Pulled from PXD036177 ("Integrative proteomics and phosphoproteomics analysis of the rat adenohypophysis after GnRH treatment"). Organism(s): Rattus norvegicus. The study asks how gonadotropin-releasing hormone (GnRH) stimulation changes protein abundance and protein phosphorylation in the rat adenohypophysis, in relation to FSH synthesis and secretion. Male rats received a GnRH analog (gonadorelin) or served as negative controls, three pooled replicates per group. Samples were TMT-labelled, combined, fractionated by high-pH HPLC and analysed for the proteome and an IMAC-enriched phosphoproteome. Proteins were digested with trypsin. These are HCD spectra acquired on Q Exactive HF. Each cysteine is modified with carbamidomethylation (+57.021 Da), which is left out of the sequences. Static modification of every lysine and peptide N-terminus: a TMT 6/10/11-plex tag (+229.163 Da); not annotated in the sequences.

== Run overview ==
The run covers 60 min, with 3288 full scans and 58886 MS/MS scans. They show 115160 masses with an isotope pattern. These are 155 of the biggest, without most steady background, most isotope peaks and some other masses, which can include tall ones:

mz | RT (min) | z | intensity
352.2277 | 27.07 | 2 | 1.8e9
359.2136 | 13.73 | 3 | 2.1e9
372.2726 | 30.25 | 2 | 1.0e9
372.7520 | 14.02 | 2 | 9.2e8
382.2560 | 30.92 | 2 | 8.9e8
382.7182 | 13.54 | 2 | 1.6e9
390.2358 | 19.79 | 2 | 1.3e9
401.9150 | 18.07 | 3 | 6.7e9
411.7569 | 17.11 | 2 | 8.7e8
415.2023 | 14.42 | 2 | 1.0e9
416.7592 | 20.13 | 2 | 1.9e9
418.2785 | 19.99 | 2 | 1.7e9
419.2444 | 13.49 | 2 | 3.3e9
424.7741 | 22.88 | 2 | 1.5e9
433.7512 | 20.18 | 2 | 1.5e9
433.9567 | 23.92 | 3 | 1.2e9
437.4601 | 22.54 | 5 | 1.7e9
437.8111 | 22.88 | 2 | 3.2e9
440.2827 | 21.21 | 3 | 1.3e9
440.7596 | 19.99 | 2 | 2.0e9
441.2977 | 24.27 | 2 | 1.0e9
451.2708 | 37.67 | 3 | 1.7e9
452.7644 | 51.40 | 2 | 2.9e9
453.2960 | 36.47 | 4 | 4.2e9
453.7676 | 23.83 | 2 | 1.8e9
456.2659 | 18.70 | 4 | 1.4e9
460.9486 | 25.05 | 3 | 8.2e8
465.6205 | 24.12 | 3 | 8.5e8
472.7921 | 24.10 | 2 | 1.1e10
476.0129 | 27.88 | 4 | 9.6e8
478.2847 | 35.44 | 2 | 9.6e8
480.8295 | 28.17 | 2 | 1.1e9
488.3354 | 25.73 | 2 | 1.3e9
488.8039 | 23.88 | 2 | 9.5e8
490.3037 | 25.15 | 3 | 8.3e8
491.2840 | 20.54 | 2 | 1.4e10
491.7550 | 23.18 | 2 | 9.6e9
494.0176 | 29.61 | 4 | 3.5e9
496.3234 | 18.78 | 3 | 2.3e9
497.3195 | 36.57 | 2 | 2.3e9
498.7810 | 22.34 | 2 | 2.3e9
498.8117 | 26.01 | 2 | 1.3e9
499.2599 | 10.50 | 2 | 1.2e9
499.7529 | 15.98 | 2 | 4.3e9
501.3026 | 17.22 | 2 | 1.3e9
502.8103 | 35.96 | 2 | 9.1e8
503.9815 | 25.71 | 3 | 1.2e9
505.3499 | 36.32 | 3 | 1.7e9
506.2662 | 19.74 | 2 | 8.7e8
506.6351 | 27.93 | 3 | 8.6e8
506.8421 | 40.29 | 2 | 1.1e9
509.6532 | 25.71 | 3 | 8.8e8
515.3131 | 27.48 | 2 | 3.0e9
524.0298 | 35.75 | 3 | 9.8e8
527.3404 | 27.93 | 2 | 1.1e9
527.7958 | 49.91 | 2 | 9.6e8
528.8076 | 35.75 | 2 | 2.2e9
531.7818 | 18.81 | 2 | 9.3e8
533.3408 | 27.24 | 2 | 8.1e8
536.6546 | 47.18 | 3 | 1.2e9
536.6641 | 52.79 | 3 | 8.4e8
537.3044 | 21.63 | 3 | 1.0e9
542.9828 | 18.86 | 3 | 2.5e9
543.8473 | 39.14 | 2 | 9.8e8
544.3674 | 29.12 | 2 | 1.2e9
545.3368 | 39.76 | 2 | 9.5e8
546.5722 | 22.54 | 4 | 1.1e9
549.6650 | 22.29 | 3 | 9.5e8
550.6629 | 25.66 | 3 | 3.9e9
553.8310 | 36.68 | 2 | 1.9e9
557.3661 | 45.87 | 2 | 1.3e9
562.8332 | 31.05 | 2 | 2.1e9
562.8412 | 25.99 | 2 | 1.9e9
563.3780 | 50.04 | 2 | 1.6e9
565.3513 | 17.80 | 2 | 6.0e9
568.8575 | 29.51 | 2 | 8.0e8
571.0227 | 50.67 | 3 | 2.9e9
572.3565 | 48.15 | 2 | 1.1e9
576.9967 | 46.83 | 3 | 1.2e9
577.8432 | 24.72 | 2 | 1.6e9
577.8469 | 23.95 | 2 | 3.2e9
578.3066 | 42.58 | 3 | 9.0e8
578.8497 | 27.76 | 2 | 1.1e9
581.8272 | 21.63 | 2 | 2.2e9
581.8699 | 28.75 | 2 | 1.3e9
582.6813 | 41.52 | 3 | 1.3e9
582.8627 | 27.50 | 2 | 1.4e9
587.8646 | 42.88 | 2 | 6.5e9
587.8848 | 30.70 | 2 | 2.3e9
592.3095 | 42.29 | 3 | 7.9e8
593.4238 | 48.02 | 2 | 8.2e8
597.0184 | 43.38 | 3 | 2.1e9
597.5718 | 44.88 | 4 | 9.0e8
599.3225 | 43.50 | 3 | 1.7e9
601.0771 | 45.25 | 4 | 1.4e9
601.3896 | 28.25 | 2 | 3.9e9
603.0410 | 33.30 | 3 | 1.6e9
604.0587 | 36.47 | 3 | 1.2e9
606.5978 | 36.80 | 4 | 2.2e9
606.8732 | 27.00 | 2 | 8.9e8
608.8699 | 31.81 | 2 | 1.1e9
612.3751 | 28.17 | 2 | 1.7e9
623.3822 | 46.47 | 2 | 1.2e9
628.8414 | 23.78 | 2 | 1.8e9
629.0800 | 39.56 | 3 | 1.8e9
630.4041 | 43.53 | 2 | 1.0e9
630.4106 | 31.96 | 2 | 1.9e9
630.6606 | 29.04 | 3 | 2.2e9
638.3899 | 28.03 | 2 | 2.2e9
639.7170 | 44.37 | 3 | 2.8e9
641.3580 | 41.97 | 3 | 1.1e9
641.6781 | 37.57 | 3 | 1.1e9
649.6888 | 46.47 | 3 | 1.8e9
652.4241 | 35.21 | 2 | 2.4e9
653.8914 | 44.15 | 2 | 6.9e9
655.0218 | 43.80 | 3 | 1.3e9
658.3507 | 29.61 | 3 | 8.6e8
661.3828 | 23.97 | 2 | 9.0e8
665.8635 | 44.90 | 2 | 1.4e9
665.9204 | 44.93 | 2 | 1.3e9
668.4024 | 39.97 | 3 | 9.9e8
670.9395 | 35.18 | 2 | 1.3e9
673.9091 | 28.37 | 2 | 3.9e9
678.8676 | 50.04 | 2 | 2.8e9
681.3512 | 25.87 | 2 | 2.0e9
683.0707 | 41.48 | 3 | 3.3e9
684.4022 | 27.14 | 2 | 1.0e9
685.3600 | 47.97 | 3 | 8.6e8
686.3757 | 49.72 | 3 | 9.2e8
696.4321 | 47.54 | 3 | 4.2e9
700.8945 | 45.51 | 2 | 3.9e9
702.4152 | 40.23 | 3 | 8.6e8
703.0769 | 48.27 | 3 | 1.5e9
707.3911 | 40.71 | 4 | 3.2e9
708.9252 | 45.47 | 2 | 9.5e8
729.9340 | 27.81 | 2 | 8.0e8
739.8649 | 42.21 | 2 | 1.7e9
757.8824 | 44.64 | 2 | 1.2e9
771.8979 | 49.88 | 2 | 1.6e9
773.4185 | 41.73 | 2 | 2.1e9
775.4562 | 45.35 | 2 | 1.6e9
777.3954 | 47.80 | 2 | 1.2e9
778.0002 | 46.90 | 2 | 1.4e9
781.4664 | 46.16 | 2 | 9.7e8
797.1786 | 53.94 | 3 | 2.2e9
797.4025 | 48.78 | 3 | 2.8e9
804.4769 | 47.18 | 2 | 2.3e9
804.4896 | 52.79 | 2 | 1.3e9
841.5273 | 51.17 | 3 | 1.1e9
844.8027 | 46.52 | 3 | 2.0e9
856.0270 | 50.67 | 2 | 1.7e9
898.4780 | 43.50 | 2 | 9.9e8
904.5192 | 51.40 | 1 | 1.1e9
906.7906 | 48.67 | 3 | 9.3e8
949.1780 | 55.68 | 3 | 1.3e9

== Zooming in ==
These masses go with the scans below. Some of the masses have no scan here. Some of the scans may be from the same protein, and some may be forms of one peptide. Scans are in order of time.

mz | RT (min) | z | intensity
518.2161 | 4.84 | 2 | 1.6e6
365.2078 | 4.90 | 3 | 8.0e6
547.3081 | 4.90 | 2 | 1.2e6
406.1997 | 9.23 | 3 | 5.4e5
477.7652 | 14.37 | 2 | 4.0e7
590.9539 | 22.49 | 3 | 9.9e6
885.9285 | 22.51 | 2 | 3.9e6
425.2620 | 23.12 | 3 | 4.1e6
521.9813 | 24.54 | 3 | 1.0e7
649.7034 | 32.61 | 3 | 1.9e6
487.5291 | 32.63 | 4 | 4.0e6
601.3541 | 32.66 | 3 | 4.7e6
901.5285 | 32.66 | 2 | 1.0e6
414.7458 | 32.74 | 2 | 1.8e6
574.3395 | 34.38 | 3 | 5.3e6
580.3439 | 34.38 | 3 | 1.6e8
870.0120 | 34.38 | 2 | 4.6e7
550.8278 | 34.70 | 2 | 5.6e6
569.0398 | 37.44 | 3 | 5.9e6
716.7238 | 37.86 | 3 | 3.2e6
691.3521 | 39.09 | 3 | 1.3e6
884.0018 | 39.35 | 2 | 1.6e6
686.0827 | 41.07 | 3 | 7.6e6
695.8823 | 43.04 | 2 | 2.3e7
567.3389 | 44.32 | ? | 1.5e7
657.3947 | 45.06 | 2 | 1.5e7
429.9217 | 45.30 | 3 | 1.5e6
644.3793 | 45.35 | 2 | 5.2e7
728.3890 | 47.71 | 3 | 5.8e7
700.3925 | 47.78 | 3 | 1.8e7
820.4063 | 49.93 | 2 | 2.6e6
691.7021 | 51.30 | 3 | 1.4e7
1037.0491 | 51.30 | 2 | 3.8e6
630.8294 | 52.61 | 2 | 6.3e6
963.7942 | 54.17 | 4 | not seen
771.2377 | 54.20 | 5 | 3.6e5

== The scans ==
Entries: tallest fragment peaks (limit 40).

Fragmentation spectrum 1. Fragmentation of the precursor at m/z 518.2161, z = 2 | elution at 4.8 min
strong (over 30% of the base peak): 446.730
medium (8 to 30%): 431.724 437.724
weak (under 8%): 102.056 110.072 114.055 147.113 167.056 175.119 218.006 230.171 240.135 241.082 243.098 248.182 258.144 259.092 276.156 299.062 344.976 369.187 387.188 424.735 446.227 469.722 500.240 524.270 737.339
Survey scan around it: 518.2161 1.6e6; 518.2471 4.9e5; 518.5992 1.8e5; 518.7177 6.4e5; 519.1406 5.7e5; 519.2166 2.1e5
Annotated peaks: nothing assigned
Potential peptides: unknown

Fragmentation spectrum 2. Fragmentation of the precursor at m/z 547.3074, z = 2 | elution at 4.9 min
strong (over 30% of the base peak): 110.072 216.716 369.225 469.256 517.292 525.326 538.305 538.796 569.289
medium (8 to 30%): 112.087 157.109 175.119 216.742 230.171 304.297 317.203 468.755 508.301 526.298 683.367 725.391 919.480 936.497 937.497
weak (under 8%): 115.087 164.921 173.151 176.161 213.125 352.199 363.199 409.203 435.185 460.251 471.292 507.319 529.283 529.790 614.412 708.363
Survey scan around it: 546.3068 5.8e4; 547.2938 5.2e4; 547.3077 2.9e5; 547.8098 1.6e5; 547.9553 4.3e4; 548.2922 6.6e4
Annotated peaks:
* 110.072 = immonium H
* 112.087 = immonium R-NH3
* 157.109 = y1-H2O
* 175.119 = y1
* 230.171 = whole tag
* 317.203 = b1
* 352.199 = y3-NH3
* 363.199 = b4++
* 369.225 = y3
* 460.251 = b6++
* 507.319 = y4-H2O
* 508.301 = y4-NH3
* 525.326 = y4
* 538.305 = parent-H2O++
* 538.796 = parent-NH3++
* 569.289 = b3
* 708.363 = b4-NH3
* 725.391 = b4
Potential peptides:
* SHDRPPR: 0.85

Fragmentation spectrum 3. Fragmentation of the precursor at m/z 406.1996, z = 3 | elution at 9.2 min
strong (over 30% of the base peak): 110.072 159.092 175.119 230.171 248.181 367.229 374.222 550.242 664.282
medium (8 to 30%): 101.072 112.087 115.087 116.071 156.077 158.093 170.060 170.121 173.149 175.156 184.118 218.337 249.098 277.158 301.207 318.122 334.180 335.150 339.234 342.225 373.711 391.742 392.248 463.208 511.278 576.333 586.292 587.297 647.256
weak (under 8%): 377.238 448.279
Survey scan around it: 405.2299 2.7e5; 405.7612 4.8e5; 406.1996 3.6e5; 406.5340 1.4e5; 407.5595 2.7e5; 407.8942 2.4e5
Annotated peaks:
* 101.072 = immonium Q
* 110.072 = immonium H
* 112.087 = immonium R-NH3
* 158.093 = y1-NH3
* 159.092 = immonium W
* 175.119 = y1
* 184.118 = b1++
* 230.171 = whole tag
* 277.158 = b2++
* 318.122 = y2-NH3
* 334.180 = b3++
* 335.150 = y2
* 339.234 = a1
* 367.229 = b1
* 463.208 = y3
* 550.242 = y4
* 647.256 = y5-NH3
* 664.282 = y5
Potential peptides:
* HWNSQCR: 0.99

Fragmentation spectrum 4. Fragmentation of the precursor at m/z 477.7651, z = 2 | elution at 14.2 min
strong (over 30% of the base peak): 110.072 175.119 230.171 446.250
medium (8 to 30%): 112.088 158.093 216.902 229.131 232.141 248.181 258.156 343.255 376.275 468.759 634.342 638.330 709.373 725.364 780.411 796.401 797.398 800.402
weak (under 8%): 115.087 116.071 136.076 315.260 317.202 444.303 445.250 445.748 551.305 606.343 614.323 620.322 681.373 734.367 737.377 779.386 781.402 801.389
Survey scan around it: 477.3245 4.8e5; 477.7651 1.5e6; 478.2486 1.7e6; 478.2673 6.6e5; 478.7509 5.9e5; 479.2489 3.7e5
Annotated peaks:
* 112.088 = immonium R-NH3
* 158.093 = y1-NH3
* 175.119 = y1
* 229.131 = y2-NH3
* 230.171 = whole tag
* 317.202 = b1
* 468.759 = parent-H2O++
* 551.305 = b3
* 620.322 = b4-H2O
* 638.330 = b4
* 681.373 = a5
* 709.373 = b5
* 780.411 = b6
Potential peptides:
* SFSSAAR: 0.95

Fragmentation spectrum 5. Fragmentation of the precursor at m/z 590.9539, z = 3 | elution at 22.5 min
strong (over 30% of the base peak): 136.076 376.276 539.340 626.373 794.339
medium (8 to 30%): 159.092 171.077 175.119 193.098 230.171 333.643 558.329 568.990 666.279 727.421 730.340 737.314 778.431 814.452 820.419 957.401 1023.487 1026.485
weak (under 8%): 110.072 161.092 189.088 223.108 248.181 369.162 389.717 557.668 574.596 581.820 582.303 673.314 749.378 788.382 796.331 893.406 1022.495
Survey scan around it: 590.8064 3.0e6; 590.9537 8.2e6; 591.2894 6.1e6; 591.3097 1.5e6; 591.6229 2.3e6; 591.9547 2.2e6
Annotated peaks:
* 136.076 = immonium Y
* 161.092 = internal-ST-CO
* 171.077 = internal-ST-H2O
* 189.088 = internal-ST
* 230.171 = whole tag
* 376.276 = y1
* 539.340 = y2
* 626.373 = y3
* 666.279 = b3
* 673.314 = b4-CH4SO
* 727.421 = y4
* 730.340 = b5-CH4SO
* 737.314 = b4
* 794.339 = b5
* 814.452 = y5
* 893.406 = b6-CH4SO
* 957.401 = b6
Potential peptides:
* M[Oxidation]CEAGYSTSYK: 0.99

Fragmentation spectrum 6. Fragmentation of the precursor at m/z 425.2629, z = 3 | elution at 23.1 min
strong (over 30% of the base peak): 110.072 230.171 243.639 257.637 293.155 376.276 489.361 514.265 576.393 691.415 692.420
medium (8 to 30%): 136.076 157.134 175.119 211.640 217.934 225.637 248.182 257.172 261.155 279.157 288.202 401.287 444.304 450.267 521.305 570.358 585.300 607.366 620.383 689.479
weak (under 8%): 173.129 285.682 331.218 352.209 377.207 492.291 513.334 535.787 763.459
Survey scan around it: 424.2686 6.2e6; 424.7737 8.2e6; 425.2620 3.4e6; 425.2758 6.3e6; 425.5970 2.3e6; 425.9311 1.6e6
Annotated peaks:
* 110.072 = immonium H
* 230.171 = whole tag
* 257.637 = b2++
* 293.155 = b3++
* 376.276 = y1
* 377.207 = b1
* 450.267 = b2-CH4SO
* 489.361 = y2
* 514.265 = b2
* 521.305 = b3-CH4SO
* 576.393 = y3
* 585.300 = b3
* 689.479 = y4
Potential peptides:
* M[Oxidation]HALSLK: 0.99

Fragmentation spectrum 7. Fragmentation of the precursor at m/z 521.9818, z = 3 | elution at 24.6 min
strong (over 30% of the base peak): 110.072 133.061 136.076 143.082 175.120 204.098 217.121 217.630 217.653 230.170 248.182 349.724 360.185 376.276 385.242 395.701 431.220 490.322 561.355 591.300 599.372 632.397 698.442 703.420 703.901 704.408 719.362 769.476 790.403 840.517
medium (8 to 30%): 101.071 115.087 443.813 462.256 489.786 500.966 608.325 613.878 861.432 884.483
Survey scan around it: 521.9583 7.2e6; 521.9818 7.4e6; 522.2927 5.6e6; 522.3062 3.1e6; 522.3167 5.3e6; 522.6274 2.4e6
Annotated peaks:
* 136.076 = immonium Y
* 175.120 = y1
* 230.170 = whole tag
* 443.813 = b4++
* 613.878 = b7++
Potential peptides:
* SLVKPENYR: 0.90

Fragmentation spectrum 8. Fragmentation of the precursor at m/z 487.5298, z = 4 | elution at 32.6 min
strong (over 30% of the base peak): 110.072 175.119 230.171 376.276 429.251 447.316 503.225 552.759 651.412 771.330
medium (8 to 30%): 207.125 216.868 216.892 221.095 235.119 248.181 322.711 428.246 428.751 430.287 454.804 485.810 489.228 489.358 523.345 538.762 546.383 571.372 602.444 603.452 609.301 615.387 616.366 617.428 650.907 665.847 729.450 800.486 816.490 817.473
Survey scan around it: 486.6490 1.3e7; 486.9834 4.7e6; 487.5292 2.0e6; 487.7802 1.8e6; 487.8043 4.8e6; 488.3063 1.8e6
Annotated peaks:
* 110.072 = immonium H
* 207.125 = internal-PH-CO
* 230.171 = whole tag
* 235.119 = internal-PH
* 376.276 = y1
* 430.287 = y2-NH3
* 447.316 = y2
* 503.225 = b6++
* 546.383 = y3
* 552.759 = b7++
* 609.301 = b8++
* 665.847 = b9++
* 771.330 = b4
Potential peptides:
* CEHDPHVLLAVAK: 0.99

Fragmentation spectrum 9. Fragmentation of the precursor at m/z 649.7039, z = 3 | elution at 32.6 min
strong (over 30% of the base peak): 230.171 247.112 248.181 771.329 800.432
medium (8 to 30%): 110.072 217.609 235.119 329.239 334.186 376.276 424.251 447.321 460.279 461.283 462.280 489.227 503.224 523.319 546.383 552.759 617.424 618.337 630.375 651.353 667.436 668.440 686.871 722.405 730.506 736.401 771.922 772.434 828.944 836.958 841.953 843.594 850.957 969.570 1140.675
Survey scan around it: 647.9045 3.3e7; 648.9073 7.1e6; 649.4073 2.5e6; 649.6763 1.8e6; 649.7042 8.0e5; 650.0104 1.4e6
Same neutral mass as scan 8, in a different charge state and at about the same time. Recurring here: scan 8's b4, b6++, b7++, y1, y2 and y3.
Annotated peaks:
* 110.072 = immonium H
* 230.171 = whole tag
* 334.186 = internal-PHV
* 376.276 = y1
* 447.321 = y2
* 503.224 = b6++
* 546.383 = y3
* 552.759 = b7++
* 617.424 = y4
* 730.506 = y5
* 771.329 = b4
* 843.594 = y6
Potential peptides:
* CEHDPHVLLAVAK: 0.99

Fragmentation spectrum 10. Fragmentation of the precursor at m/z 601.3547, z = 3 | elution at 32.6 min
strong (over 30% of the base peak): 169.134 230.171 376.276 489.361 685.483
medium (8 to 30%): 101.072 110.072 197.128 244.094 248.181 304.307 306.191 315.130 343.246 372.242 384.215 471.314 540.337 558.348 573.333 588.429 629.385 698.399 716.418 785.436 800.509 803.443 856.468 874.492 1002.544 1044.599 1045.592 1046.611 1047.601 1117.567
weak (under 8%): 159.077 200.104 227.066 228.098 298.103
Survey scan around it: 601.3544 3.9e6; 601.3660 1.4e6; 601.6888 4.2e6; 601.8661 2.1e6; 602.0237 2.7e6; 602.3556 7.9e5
Annotated peaks:
* 101.072 = immonium Q
* 159.077 = internal-SA
* 169.134 = internal-PV-CO
* 197.128 = internal-PV
* 200.104 = internal-AQ
* 230.171 = whole tag
* 244.094 = internal-QD
* 315.130 = internal-AQD
* 343.246 = y4++
* 372.242 = b2
* 376.276 = y1
* 471.314 = b3
* 489.361 = y2
* 540.337 = b4-H2O
* 558.348 = b4
* 588.429 = y3
* 629.385 = b5
* 685.483 = y4
* 698.399 = b6-H2O
* 716.418 = b6
* 785.436 = b7-H2O
* 800.509 = y5
* 803.443 = b7
* 856.468 = b8-H2O
* 874.492 = b8
* 1002.544 = b9
* 1117.567 = b10
Potential peptides:
* AAVSASSAQDPVLK: 0.99

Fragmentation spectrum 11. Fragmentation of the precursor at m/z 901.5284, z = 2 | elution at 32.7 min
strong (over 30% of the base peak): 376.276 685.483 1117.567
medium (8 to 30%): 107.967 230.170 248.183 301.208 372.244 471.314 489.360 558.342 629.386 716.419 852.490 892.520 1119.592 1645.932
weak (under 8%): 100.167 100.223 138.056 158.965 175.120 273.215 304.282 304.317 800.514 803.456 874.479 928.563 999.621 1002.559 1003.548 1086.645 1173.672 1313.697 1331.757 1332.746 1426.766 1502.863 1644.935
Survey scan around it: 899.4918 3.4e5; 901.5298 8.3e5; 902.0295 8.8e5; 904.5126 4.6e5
Same neutral mass as scan 10, at another charge and at about the same time. Recurring here: scan 10's b7, b8, b9, b10, y1, y2, y4 and y5.
Annotated peaks:
* 230.170 = whole tag
* 273.215 = a1
* 301.208 = b1
* 372.244 = b2
* 376.276 = y1
* 471.314 = b3
* 489.360 = y2
* 558.342 = b4
* 629.386 = b5
* 685.483 = y4
* 716.419 = b6
* 800.514 = y5
* 803.456 = b7
* 874.479 = b8
* 892.520 = parent-H2O++
* 928.563 = y6
* 999.621 = y7
* 1002.559 = b9
* 1086.645 = y8
* 1117.567 = b10
* 1173.672 = y9
* 1313.697 = b12
* 1331.757 = y11
* 1426.766 = b13
Potential peptides:
* AAVSASSAQDPVLK: 0.99

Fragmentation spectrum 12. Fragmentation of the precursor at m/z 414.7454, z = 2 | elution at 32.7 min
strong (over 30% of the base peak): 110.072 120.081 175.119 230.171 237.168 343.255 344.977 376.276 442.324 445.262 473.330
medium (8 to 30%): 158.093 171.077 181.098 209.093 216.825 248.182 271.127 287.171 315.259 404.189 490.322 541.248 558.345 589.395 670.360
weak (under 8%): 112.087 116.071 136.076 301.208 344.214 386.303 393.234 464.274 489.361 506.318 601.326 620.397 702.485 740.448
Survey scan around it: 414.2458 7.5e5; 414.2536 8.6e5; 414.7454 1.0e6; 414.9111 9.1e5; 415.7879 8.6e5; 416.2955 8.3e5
Annotated peaks: nothing assigned
Potential peptides: no confident match

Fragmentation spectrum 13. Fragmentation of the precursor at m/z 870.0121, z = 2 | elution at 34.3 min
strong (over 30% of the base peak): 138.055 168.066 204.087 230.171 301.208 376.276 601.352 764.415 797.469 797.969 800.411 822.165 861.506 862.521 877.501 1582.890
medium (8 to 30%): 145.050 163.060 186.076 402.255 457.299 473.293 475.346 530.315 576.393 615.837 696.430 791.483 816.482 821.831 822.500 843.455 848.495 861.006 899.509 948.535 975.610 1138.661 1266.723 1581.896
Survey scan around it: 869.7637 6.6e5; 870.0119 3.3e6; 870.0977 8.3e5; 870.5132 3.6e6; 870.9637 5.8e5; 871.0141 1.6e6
Annotated peaks:
* 230.171 = whole tag
* 301.208 = b1
* 376.276 = y1
* 402.255 = b2
* 473.293 = b3
* 475.346 = y2
* 530.315 = b4
* 576.393 = y3
* 601.352 = b5
* 764.415 = b6
* 791.483 = y5
* 861.006 = parent-H2O++
* 861.506 = parent-H2O++ isotope
* 862.521 = y6
* 877.501 = b7
* 948.535 = b8
* 975.610 = y7
* 1138.661 = y8
* 1266.723 = y10
Potential peptides:
* ATAGAYIASQTVK: 0.99

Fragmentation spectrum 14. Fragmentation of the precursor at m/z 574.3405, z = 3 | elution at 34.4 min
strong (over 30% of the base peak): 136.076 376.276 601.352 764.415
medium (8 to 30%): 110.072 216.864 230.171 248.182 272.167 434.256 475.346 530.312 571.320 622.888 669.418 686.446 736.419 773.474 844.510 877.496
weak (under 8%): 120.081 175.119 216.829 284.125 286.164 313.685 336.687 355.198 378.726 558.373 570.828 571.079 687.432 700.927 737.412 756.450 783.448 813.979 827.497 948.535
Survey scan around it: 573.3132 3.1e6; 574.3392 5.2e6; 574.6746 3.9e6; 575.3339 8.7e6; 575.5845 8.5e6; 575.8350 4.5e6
Against scan 13, this peptide measures about 18.01 Da lighter. Shared peaks include that scan's b4, b5, b6, b7, b8, y1 and y2. Shifted by that mass: that scan's y5 to 773.474, y6 to 844.510.
Annotated peaks:
* 136.076 = immonium Y
* 230.171 = whole tag
* 376.276 = y1
* 378.726 = y5-NH3++
* 475.346 = y2
* 530.312 = b4
* 601.352 = b5
* 669.418 = y4-NH3
* 686.446 = y4
* 736.419 = a6
* 756.450 = y5-NH3
* 764.415 = b6
* 773.474 = y5
* 844.510 = y6
* 877.496 = b7
* 948.535 = b8
Potential peptides:
* ATAGAYIASQT[Dehydrated]VK: 0.85

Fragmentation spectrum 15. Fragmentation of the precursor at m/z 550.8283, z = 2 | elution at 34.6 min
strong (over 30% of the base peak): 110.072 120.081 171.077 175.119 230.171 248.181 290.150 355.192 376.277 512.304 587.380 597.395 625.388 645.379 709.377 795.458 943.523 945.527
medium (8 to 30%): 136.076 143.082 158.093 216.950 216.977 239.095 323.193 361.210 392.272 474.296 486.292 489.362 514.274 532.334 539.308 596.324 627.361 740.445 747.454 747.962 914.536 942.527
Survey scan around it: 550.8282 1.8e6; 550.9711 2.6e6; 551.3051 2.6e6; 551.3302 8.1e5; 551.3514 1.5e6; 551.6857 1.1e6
Annotated peaks:
* 158.093 = y1-NH3
* 175.119 = y1
* 230.171 = whole tag
* 361.210 = b1
* 474.296 = b2
* 514.274 = y6
* 587.380 = b3
* 627.361 = y7
* 740.445 = y8
Potential peptides:
* MLLPGGAGR: 0.90

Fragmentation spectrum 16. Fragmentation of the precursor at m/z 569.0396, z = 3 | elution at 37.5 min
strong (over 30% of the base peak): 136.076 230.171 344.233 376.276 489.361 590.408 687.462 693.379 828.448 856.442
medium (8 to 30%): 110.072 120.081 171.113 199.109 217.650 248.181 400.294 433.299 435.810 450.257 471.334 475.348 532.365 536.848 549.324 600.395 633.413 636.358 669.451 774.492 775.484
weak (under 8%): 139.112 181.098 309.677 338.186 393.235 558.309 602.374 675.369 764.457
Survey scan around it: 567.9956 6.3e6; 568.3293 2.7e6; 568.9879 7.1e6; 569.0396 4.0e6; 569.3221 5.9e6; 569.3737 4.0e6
Annotated peaks:
* 230.171 = whole tag
* 376.276 = y1
* 400.294 = b3++
* 433.299 = y2
* 435.810 = b4++
* 471.334 = b5++
* 532.365 = y3
* 536.848 = b6++
* 633.413 = y4
* 764.457 = y5
Potential peptides:
* KVIAAMTVGK: 0.99

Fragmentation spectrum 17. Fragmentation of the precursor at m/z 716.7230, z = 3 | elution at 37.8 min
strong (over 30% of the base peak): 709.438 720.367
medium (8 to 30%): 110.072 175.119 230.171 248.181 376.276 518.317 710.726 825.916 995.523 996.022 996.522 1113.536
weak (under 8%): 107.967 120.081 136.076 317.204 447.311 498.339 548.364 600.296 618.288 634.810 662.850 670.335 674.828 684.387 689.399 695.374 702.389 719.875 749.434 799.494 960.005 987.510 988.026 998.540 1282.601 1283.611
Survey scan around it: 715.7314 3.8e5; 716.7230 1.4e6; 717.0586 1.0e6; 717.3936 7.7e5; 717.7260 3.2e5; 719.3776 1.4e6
Annotated peaks:
* 120.081 = immonium F
* 175.119 = y1
* 230.171 = whole tag
* 317.204 = b1
* 498.339 = y4
* 518.317 = b5++
* 662.850 = b7++
* 709.438 = y6
* 710.726 = parent-H2O+++
* 720.367 = b8++
* 825.916 = b10++
* 1113.536 = y9
Potential peptides:
* SFVKDCEDPNPLIR: 0.80

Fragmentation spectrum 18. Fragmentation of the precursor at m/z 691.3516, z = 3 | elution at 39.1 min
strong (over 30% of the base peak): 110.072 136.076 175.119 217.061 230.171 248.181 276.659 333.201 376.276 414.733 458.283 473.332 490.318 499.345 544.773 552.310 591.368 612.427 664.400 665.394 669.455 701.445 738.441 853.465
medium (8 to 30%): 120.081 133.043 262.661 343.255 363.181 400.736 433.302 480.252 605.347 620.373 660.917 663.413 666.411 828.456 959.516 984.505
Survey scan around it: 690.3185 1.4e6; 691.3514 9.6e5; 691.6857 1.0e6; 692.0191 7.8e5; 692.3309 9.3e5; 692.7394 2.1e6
Annotated peaks:
* 110.072 = immonium H
* 120.081 = immonium F
* 136.076 = immonium Y
* 230.171 = whole tag
* 276.659 = b3++
* 333.201 = b4++
* 376.276 = y1
* 414.733 = b5++
* 480.252 = b6++
* 490.318 = y2
* 544.773 = b7++
* 552.310 = b3
* 591.368 = y3
* 665.394 = b4
* 738.441 = y4
* 828.456 = b5
* 853.465 = y5
* 984.505 = y6
Potential peptides:
* QGHIYMEMN[Deamidated]FTNK: 0.99

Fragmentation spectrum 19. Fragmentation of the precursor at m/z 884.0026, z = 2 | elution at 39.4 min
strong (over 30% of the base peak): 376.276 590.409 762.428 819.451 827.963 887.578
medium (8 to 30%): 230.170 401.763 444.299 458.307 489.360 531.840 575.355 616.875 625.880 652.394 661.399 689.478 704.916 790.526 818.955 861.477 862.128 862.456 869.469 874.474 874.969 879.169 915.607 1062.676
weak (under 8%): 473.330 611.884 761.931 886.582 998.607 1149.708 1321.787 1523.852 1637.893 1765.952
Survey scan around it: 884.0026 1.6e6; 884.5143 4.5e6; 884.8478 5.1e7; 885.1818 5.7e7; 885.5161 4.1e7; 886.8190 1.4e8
Annotated peaks:
* 230.170 = whole tag
* 376.276 = y1
* 473.330 = y2
* 862.456 = b5
Potential peptides:
* YQINNISTMPK: 0.90
Probably co-isolated: KSQIFSTASDNQPTVTIK, charge 3, m/z 884.85; its peaks: y2 489.360, y3 590.409, y4 689.478, y5 790.526, y6 887.578, b4 915.607, b5 1062.676, b6 1149.708, b8 1321.787, b10 1523.852, b11 1637.893, b12 1765.952

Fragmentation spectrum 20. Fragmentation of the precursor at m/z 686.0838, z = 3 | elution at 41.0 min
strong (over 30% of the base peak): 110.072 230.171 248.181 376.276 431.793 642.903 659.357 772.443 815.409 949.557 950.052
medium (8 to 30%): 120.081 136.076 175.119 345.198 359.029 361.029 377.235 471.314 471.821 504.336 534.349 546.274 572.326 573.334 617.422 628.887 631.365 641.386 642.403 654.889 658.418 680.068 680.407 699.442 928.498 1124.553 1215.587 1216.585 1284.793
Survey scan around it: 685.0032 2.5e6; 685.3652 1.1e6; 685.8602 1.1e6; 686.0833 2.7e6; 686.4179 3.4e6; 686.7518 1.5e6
Annotated peaks:
* 230.171 = whole tag
* 345.198 = b1
* 376.276 = y1
* 431.793 = y3++
* 546.274 = b3
* 631.365 = a4
* 642.903 = y7++
* 659.357 = b4
* 680.407 = parent-NH3+++
* 699.442 = y8++
* 772.443 = b5
* 1284.793 = y7
Potential peptides:
* DNSILPPLDKEK: 0.99

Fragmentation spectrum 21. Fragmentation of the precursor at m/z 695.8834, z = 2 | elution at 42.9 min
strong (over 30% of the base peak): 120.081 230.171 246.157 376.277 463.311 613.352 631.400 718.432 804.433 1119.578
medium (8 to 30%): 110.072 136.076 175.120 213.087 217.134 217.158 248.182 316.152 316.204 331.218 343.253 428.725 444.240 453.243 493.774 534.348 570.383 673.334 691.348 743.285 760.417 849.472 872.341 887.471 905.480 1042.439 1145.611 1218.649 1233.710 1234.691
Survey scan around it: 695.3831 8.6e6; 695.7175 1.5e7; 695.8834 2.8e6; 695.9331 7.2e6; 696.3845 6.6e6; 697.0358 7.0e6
Annotated peaks:
* 120.081 = immonium F
* 175.120 = y1
* 230.171 = whole tag
* 246.157 = y2
* 343.253 = b1
* 570.383 = b3
* 1145.611 = b8
Potential peptides:
* INLPESFDAR: 0.55

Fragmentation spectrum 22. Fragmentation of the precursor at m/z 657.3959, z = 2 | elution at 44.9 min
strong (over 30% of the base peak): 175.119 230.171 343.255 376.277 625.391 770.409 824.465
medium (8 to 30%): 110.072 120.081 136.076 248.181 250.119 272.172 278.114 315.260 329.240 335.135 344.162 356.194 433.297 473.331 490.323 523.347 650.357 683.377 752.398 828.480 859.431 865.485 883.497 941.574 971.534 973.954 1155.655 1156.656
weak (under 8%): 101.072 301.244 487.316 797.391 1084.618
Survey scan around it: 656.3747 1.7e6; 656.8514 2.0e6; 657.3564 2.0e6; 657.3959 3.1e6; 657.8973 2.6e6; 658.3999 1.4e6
Annotated peaks:
* 120.081 = immonium F
* 175.119 = y1
* 230.171 = whole tag
* 315.260 = a1
* 343.255 = b1
* 356.194 = y3-NH3
* 490.323 = b2
* 824.465 = y8
* 828.480 = b6
* 941.574 = b7
* 971.534 = y9
Potential peptides:
* LFPSPGLPTR: 0.99

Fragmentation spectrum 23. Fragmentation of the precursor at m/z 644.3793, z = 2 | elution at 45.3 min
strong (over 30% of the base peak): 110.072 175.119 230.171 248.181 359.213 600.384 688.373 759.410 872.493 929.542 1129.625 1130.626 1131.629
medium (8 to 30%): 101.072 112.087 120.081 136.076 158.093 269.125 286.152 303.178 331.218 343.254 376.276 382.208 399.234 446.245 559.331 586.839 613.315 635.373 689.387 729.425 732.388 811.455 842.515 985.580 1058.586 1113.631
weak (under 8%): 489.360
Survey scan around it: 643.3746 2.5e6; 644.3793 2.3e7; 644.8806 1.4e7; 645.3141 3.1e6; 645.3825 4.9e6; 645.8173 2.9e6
Annotated peaks:
* 101.072 = immonium Q
* 112.087 = immonium R-NH3
* 158.093 = y1-NH3
* 175.119 = y1
* 230.171 = whole tag
* 286.152 = y2-NH3
* 303.178 = y2
* 331.218 = a1
* 359.213 = b1
* 399.234 = y3-NH3
* 446.245 = b2
* 559.331 = b3
* 600.384 = y5
* 635.373 = parent-H2O++
* 688.373 = b4
* 729.425 = y6
* 759.410 = b5
* 842.515 = y7
* 872.493 = b6
* 929.542 = y8
* 985.580 = b7
* 1113.631 = b8
Potential peptides:
* ESLEALLQR: 0.99

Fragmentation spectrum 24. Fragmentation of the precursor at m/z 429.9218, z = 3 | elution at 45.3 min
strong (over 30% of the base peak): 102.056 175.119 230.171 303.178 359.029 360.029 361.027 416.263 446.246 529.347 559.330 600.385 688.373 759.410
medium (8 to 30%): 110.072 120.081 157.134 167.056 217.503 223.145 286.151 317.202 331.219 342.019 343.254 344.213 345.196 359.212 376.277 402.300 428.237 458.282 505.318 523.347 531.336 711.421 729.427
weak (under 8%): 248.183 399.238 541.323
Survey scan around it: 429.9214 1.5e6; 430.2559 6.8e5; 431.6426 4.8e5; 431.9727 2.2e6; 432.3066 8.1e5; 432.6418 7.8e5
Same neutral mass as scan 23, in a different charge state and at about the same time. The peaks in common include scan 23's b2, b3, b4, b5, y1, y2, y5 and y6.
Annotated peaks:
* 102.056 = immonium E
* 175.119 = y1
* 230.171 = whole tag
* 286.151 = y2-NH3
* 303.178 = y2
* 331.219 = a1
* 359.212 = b1
* 399.238 = y3-NH3
* 416.263 = y3
* 428.237 = b2-H2O
* 446.246 = b2
* 529.347 = y4
* 531.336 = a3
* 541.323 = b3-H2O
* 559.330 = b3
* 600.385 = y5
* 688.373 = b4
* 711.421 = y6-H2O
* 729.427 = y6
* 759.410 = b5
Potential peptides:
* ESLEALLQR: 0.99

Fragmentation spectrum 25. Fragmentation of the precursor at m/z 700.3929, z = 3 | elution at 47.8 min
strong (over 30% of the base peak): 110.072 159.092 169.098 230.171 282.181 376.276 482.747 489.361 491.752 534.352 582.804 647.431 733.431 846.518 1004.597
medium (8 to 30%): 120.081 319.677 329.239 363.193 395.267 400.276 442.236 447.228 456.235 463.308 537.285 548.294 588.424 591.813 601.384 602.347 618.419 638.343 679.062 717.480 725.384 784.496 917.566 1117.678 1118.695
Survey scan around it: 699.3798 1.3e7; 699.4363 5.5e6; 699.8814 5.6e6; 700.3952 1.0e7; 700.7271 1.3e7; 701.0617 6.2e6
Annotated peaks:
* 110.072 = immonium H
* 159.092 = immonium W
* 230.171 = whole tag
* 319.677 = b4++
* 329.239 = b1
* 363.193 = b5++
* 376.276 = y1
* 447.228 = b6-H2O++
* 456.235 = b6++
* 482.747 = b7-H2O++
* 489.361 = y2
* 491.752 = b7++
* 548.294 = b8++
* 582.804 = b9-H2O++
* 591.813 = b9++
* 601.384 = y3-NH3
* 638.343 = b4
* 725.384 = b5
* 733.431 = y4
* 846.518 = y5
* 917.566 = y6
* 1004.597 = y7
* 1117.678 = y8
Potential peptides:
* VDGHSWALSAIDELK: 0.99

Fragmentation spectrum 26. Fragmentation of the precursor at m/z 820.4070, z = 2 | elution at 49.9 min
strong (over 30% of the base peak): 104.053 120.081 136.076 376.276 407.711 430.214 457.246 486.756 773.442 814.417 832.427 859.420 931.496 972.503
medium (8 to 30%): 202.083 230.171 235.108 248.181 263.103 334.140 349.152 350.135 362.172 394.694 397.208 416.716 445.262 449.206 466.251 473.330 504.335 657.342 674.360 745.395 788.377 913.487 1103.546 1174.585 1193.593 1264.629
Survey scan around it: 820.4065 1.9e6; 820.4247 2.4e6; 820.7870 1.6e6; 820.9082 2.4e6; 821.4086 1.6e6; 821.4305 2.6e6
Annotated peaks:
* 104.053 = immonium M
* 120.081 = immonium F
* 230.171 = whole tag
* 235.108 = y2-H2O
* 349.152 = y3-H2O
* 350.135 = y3-NH3
* 445.262 = b2
* 449.206 = y4-NH3
* 657.342 = b4
* 788.377 = b5
* 859.420 = b6
* 972.503 = b7
* 1103.546 = b8
* 1174.585 = b9
Potential peptides:
* SQPDMAIMAVNSF: 0.99

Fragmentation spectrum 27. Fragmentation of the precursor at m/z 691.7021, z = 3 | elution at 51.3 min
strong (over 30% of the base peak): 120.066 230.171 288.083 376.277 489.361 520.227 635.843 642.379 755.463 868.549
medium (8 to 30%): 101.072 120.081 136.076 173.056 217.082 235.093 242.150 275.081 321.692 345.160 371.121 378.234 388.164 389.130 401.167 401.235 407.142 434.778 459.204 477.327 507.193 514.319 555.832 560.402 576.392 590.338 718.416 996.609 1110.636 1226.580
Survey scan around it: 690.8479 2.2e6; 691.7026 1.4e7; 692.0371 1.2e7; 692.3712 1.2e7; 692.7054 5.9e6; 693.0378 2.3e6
Annotated peaks:
* 101.072 = immonium Q
* 120.066 = y1
* 173.056 = internal-N[Deamidated]G
* 217.082 = y2-H2O
* 230.171 = whole tag
* 235.093 = y2
* 242.150 = internal-LQ
* 275.081 = internal-NC
* 288.083 = internal-N[Deamidated]GD
* 345.160 = internal-CLA
* 388.164 = internal-NCL
* 389.130 = y4-H2O
* 401.167 = internal-LN[Deamidated]GD
* 401.235 = b2
* 407.142 = y4
* 459.204 = internal-NCLA
* 514.319 = b3
* 520.227 = y5
* 642.379 = b4
* 755.463 = b5
* 868.549 = b6
* 996.609 = b7
Potential peptides:
* GNLQLLQNCLAVLN[Deamidated]GDT: 0.95

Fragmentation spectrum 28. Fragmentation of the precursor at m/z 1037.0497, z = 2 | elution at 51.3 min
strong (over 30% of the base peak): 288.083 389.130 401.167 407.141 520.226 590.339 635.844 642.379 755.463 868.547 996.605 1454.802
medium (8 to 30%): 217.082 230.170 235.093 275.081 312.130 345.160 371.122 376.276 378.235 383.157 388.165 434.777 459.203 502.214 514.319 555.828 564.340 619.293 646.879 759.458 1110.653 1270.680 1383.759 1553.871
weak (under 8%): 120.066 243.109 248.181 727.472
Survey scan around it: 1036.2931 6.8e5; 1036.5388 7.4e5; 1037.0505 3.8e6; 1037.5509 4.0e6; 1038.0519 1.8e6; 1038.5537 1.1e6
The same neutral mass as scan 27, in a different charge state and at about the same time. The peaks in common include that scan's b4, b5, b6, b7, y1, y2, y4 and y5.
Annotated peaks:
* 120.066 = y1
* 217.082 = y2-H2O
* 230.170 = whole tag
* 235.093 = y2
* 243.109 = internal-QN
* 275.081 = internal-NC
* 288.083 = internal-N[Deamidated]GD
* 345.160 = internal-CLA
* 388.165 = internal-NCL
* 389.130 = y4-H2O
* 401.167 = internal-LN[Deamidated]GD
* 407.141 = y4
* 459.203 = internal-NCLA
* 502.214 = y5-H2O
* 514.319 = b3
* 520.226 = y5
* 619.293 = y6
* 642.379 = b4
* 727.472 = a5
* 755.463 = b5
* 868.547 = b6
* 996.605 = b7
* 1110.653 = b8
* 1270.680 = b9
* 1383.759 = b10
* 1454.802 = b11
* 1553.871 = b12
Potential peptides:
* GNLQLLQNCLAVLN[Deamidated]GDT: 0.98

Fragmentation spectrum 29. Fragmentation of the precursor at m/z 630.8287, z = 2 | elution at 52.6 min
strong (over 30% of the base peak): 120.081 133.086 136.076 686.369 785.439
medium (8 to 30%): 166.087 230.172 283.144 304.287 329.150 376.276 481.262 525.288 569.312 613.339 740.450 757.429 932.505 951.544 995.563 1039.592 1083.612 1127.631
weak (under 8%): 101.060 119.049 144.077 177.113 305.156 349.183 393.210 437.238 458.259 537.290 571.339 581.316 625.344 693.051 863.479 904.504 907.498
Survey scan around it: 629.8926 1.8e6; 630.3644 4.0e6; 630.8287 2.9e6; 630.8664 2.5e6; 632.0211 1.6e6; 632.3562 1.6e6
Annotated peaks:
* 120.081 = immonium F
* 136.076 = immonium Y
* 166.087 = y1
* 230.172 = whole tag
* 329.150 = y2
* 458.259 = b2
* 571.339 = b3
* 686.369 = b4
* 785.439 = b5
* 932.505 = b6
Potential peptides:
* NNIDVFYF: 0.99

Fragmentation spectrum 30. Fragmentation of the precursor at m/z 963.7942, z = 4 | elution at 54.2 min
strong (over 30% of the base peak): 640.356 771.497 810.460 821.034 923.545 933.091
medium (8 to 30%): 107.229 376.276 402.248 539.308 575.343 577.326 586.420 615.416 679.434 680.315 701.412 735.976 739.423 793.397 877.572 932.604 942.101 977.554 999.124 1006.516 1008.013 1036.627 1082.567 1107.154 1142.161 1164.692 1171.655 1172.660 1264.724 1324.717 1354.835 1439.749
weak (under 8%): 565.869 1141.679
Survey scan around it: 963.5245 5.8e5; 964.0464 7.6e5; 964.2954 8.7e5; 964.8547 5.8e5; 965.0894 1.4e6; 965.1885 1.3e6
Annotated peaks:
* 402.248 = y4
* 539.308 = y5
* 565.869 = b6++
* 615.416 = b7++
* 640.356 = y6
* 679.434 = b8++
* 735.976 = b9++
* 739.423 = y7
* 771.497 = b10++
* 810.460 = y8
* 821.034 = b11++
* 877.572 = b12++
* 923.545 = y9
* 933.091 = b13-H2O++
* 942.101 = b13++
* 999.124 = b14++
* 1036.627 = y10
* 1107.154 = b16++
* 1141.679 = b17-H2O++
* 1142.161 = b17-NH3++
* 1164.692 = y11
* 1264.724 = b19++
* 1324.717 = y12
* 1439.749 = y13
Potential peptides:
* SVFKPIVQIAVIENSESLDCQLLAVTHAGVR: 0.99

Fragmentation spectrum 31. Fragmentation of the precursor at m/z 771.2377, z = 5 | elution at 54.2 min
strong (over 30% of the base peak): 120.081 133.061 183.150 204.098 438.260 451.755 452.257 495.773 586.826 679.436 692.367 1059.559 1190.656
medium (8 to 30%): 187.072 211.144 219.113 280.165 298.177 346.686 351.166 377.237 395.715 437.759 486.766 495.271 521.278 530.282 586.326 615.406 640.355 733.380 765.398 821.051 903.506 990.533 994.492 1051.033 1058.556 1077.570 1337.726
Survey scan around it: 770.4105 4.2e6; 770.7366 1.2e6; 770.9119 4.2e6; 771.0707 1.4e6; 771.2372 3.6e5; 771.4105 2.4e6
Same neutral mass as scan 30, in a different charge state and at about the same time. The peaks in common include that scan's b7++, b8++ and y6.
Annotated peaks:
* 120.081 = immonium F
* 615.406 = b7++
* 640.355 = y6
* 679.436 = b8++
Potential peptides:
* SVFKPIVQIAVIENSESLDCQLLAVTHAGVR: 0.60

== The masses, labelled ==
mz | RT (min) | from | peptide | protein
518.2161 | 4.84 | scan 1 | not assigned | -
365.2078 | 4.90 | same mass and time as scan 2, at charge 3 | SHDRPPR | Tjp1
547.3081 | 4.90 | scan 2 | SHDRPPR | Tjp1
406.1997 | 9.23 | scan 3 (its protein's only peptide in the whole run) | HWNSQCR | Bdnf (rests on one peptide)
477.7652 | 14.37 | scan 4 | SFSSAAR | Nup155
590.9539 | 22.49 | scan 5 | M[Oxidation]CEAGYSTSYK | Ctsb
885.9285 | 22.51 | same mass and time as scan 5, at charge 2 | M[Oxidation]CEAGYSTSYK | Ctsb
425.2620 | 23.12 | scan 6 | M[Oxidation]HALSLK | Nup155
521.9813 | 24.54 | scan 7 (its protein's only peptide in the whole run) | SLVKPENYR | Vhl (rests on one peptide)
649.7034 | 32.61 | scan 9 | CEHDPHVLLAVAK | Prpf6
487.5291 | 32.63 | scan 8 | CEHDPHVLLAVAK | Prpf6
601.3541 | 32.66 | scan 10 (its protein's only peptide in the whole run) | AAVSASSAQDPVLK | Dmac1 (rests on one peptide)
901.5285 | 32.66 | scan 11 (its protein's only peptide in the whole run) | AAVSASSAQDPVLK | Dmac1 (rests on one peptide)
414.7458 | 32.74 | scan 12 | not assigned | -
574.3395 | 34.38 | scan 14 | ATAGAYIASQT[Dehydrated]VK | Psmb5
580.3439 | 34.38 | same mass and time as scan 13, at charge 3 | ATAGAYIASQTVK | Psmb5
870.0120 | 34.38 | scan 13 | ATAGAYIASQTVK | Psmb5
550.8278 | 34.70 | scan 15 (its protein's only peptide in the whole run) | MLLPGGAGR | Olfml1 (rests on one peptide)
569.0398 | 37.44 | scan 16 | KVIAAMTVGK | Ap2b1
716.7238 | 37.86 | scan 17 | SFVKDCEDPNPLIR (uncertain) | Ap2b1, if the peptide is right
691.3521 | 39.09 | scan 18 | QGHIYMEMN[Deamidated]FTNK | Ap2b1
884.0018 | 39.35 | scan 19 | YQINNISTMPK | Tjp1
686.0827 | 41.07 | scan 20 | DNSILPPLDKEK | Tjp1
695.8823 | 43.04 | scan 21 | INLPESFDAR (uncertain) | Ctsb, if the peptide is right
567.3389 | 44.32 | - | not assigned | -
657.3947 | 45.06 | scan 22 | LFPSPGLPTR | Pnpla6
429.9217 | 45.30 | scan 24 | ESLEALLQR | Prpf6
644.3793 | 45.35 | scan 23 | ESLEALLQR | Prpf6
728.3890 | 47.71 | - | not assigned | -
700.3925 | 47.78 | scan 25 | VDGHSWALSAIDELK | Nup155
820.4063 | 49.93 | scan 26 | SQPDMAIMAVNSF | Ap2b1
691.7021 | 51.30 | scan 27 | GNLQLLQNCLAVLN[Deamidated]GDT | Snx6
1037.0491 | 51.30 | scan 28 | GNLQLLQNCLAVLN[Deamidated]GDT | Snx6
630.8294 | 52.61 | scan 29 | NNIDVFYF | Ap2b1 (or a close relative)
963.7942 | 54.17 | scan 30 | SVFKPIVQIAVIENSESLDCQLLAVTHAGVR | Nup155
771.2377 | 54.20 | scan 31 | SVFKPIVQIAVIENSESLDCQLLAVTHAGVR (uncertain) | Nup155, if the peptide is right

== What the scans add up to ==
- Scans 2, 19 and 20: 3 peptides of Tight junction protein ZO-1 (Tjp1, A0A0G2K2P5). These scans cover residues 303-309, 1599-1609 and 1675-1686 of its 1765 residues.
- Scans 4, 6, 25 and 30: 4 peptides of Nuclear pore complex protein Nup155 (Nup155, P37199). These scans cover residues 336-366, 453-467, 1089-1095 and 1240-1246 of its 1390 residues. Scan 31 may belong here too.
- Scans 8, 9, 23 and 24: 2 peptides of Pre-mRNA-processing factor 6 (Prpf6, A1A5S1). These scans cover residues 591-599 and 837-849 of its 941 residues.
- Scans 16, 18, 26 and 29: 4 peptides of AP-2 complex subunit beta (Ap2b1, P62944). These scans cover residues 36-45, 79-91, 733-745 and 809-816 of its 937 residues. 1 of the peptides could also come from a close relative. Scan 17 may belong here too.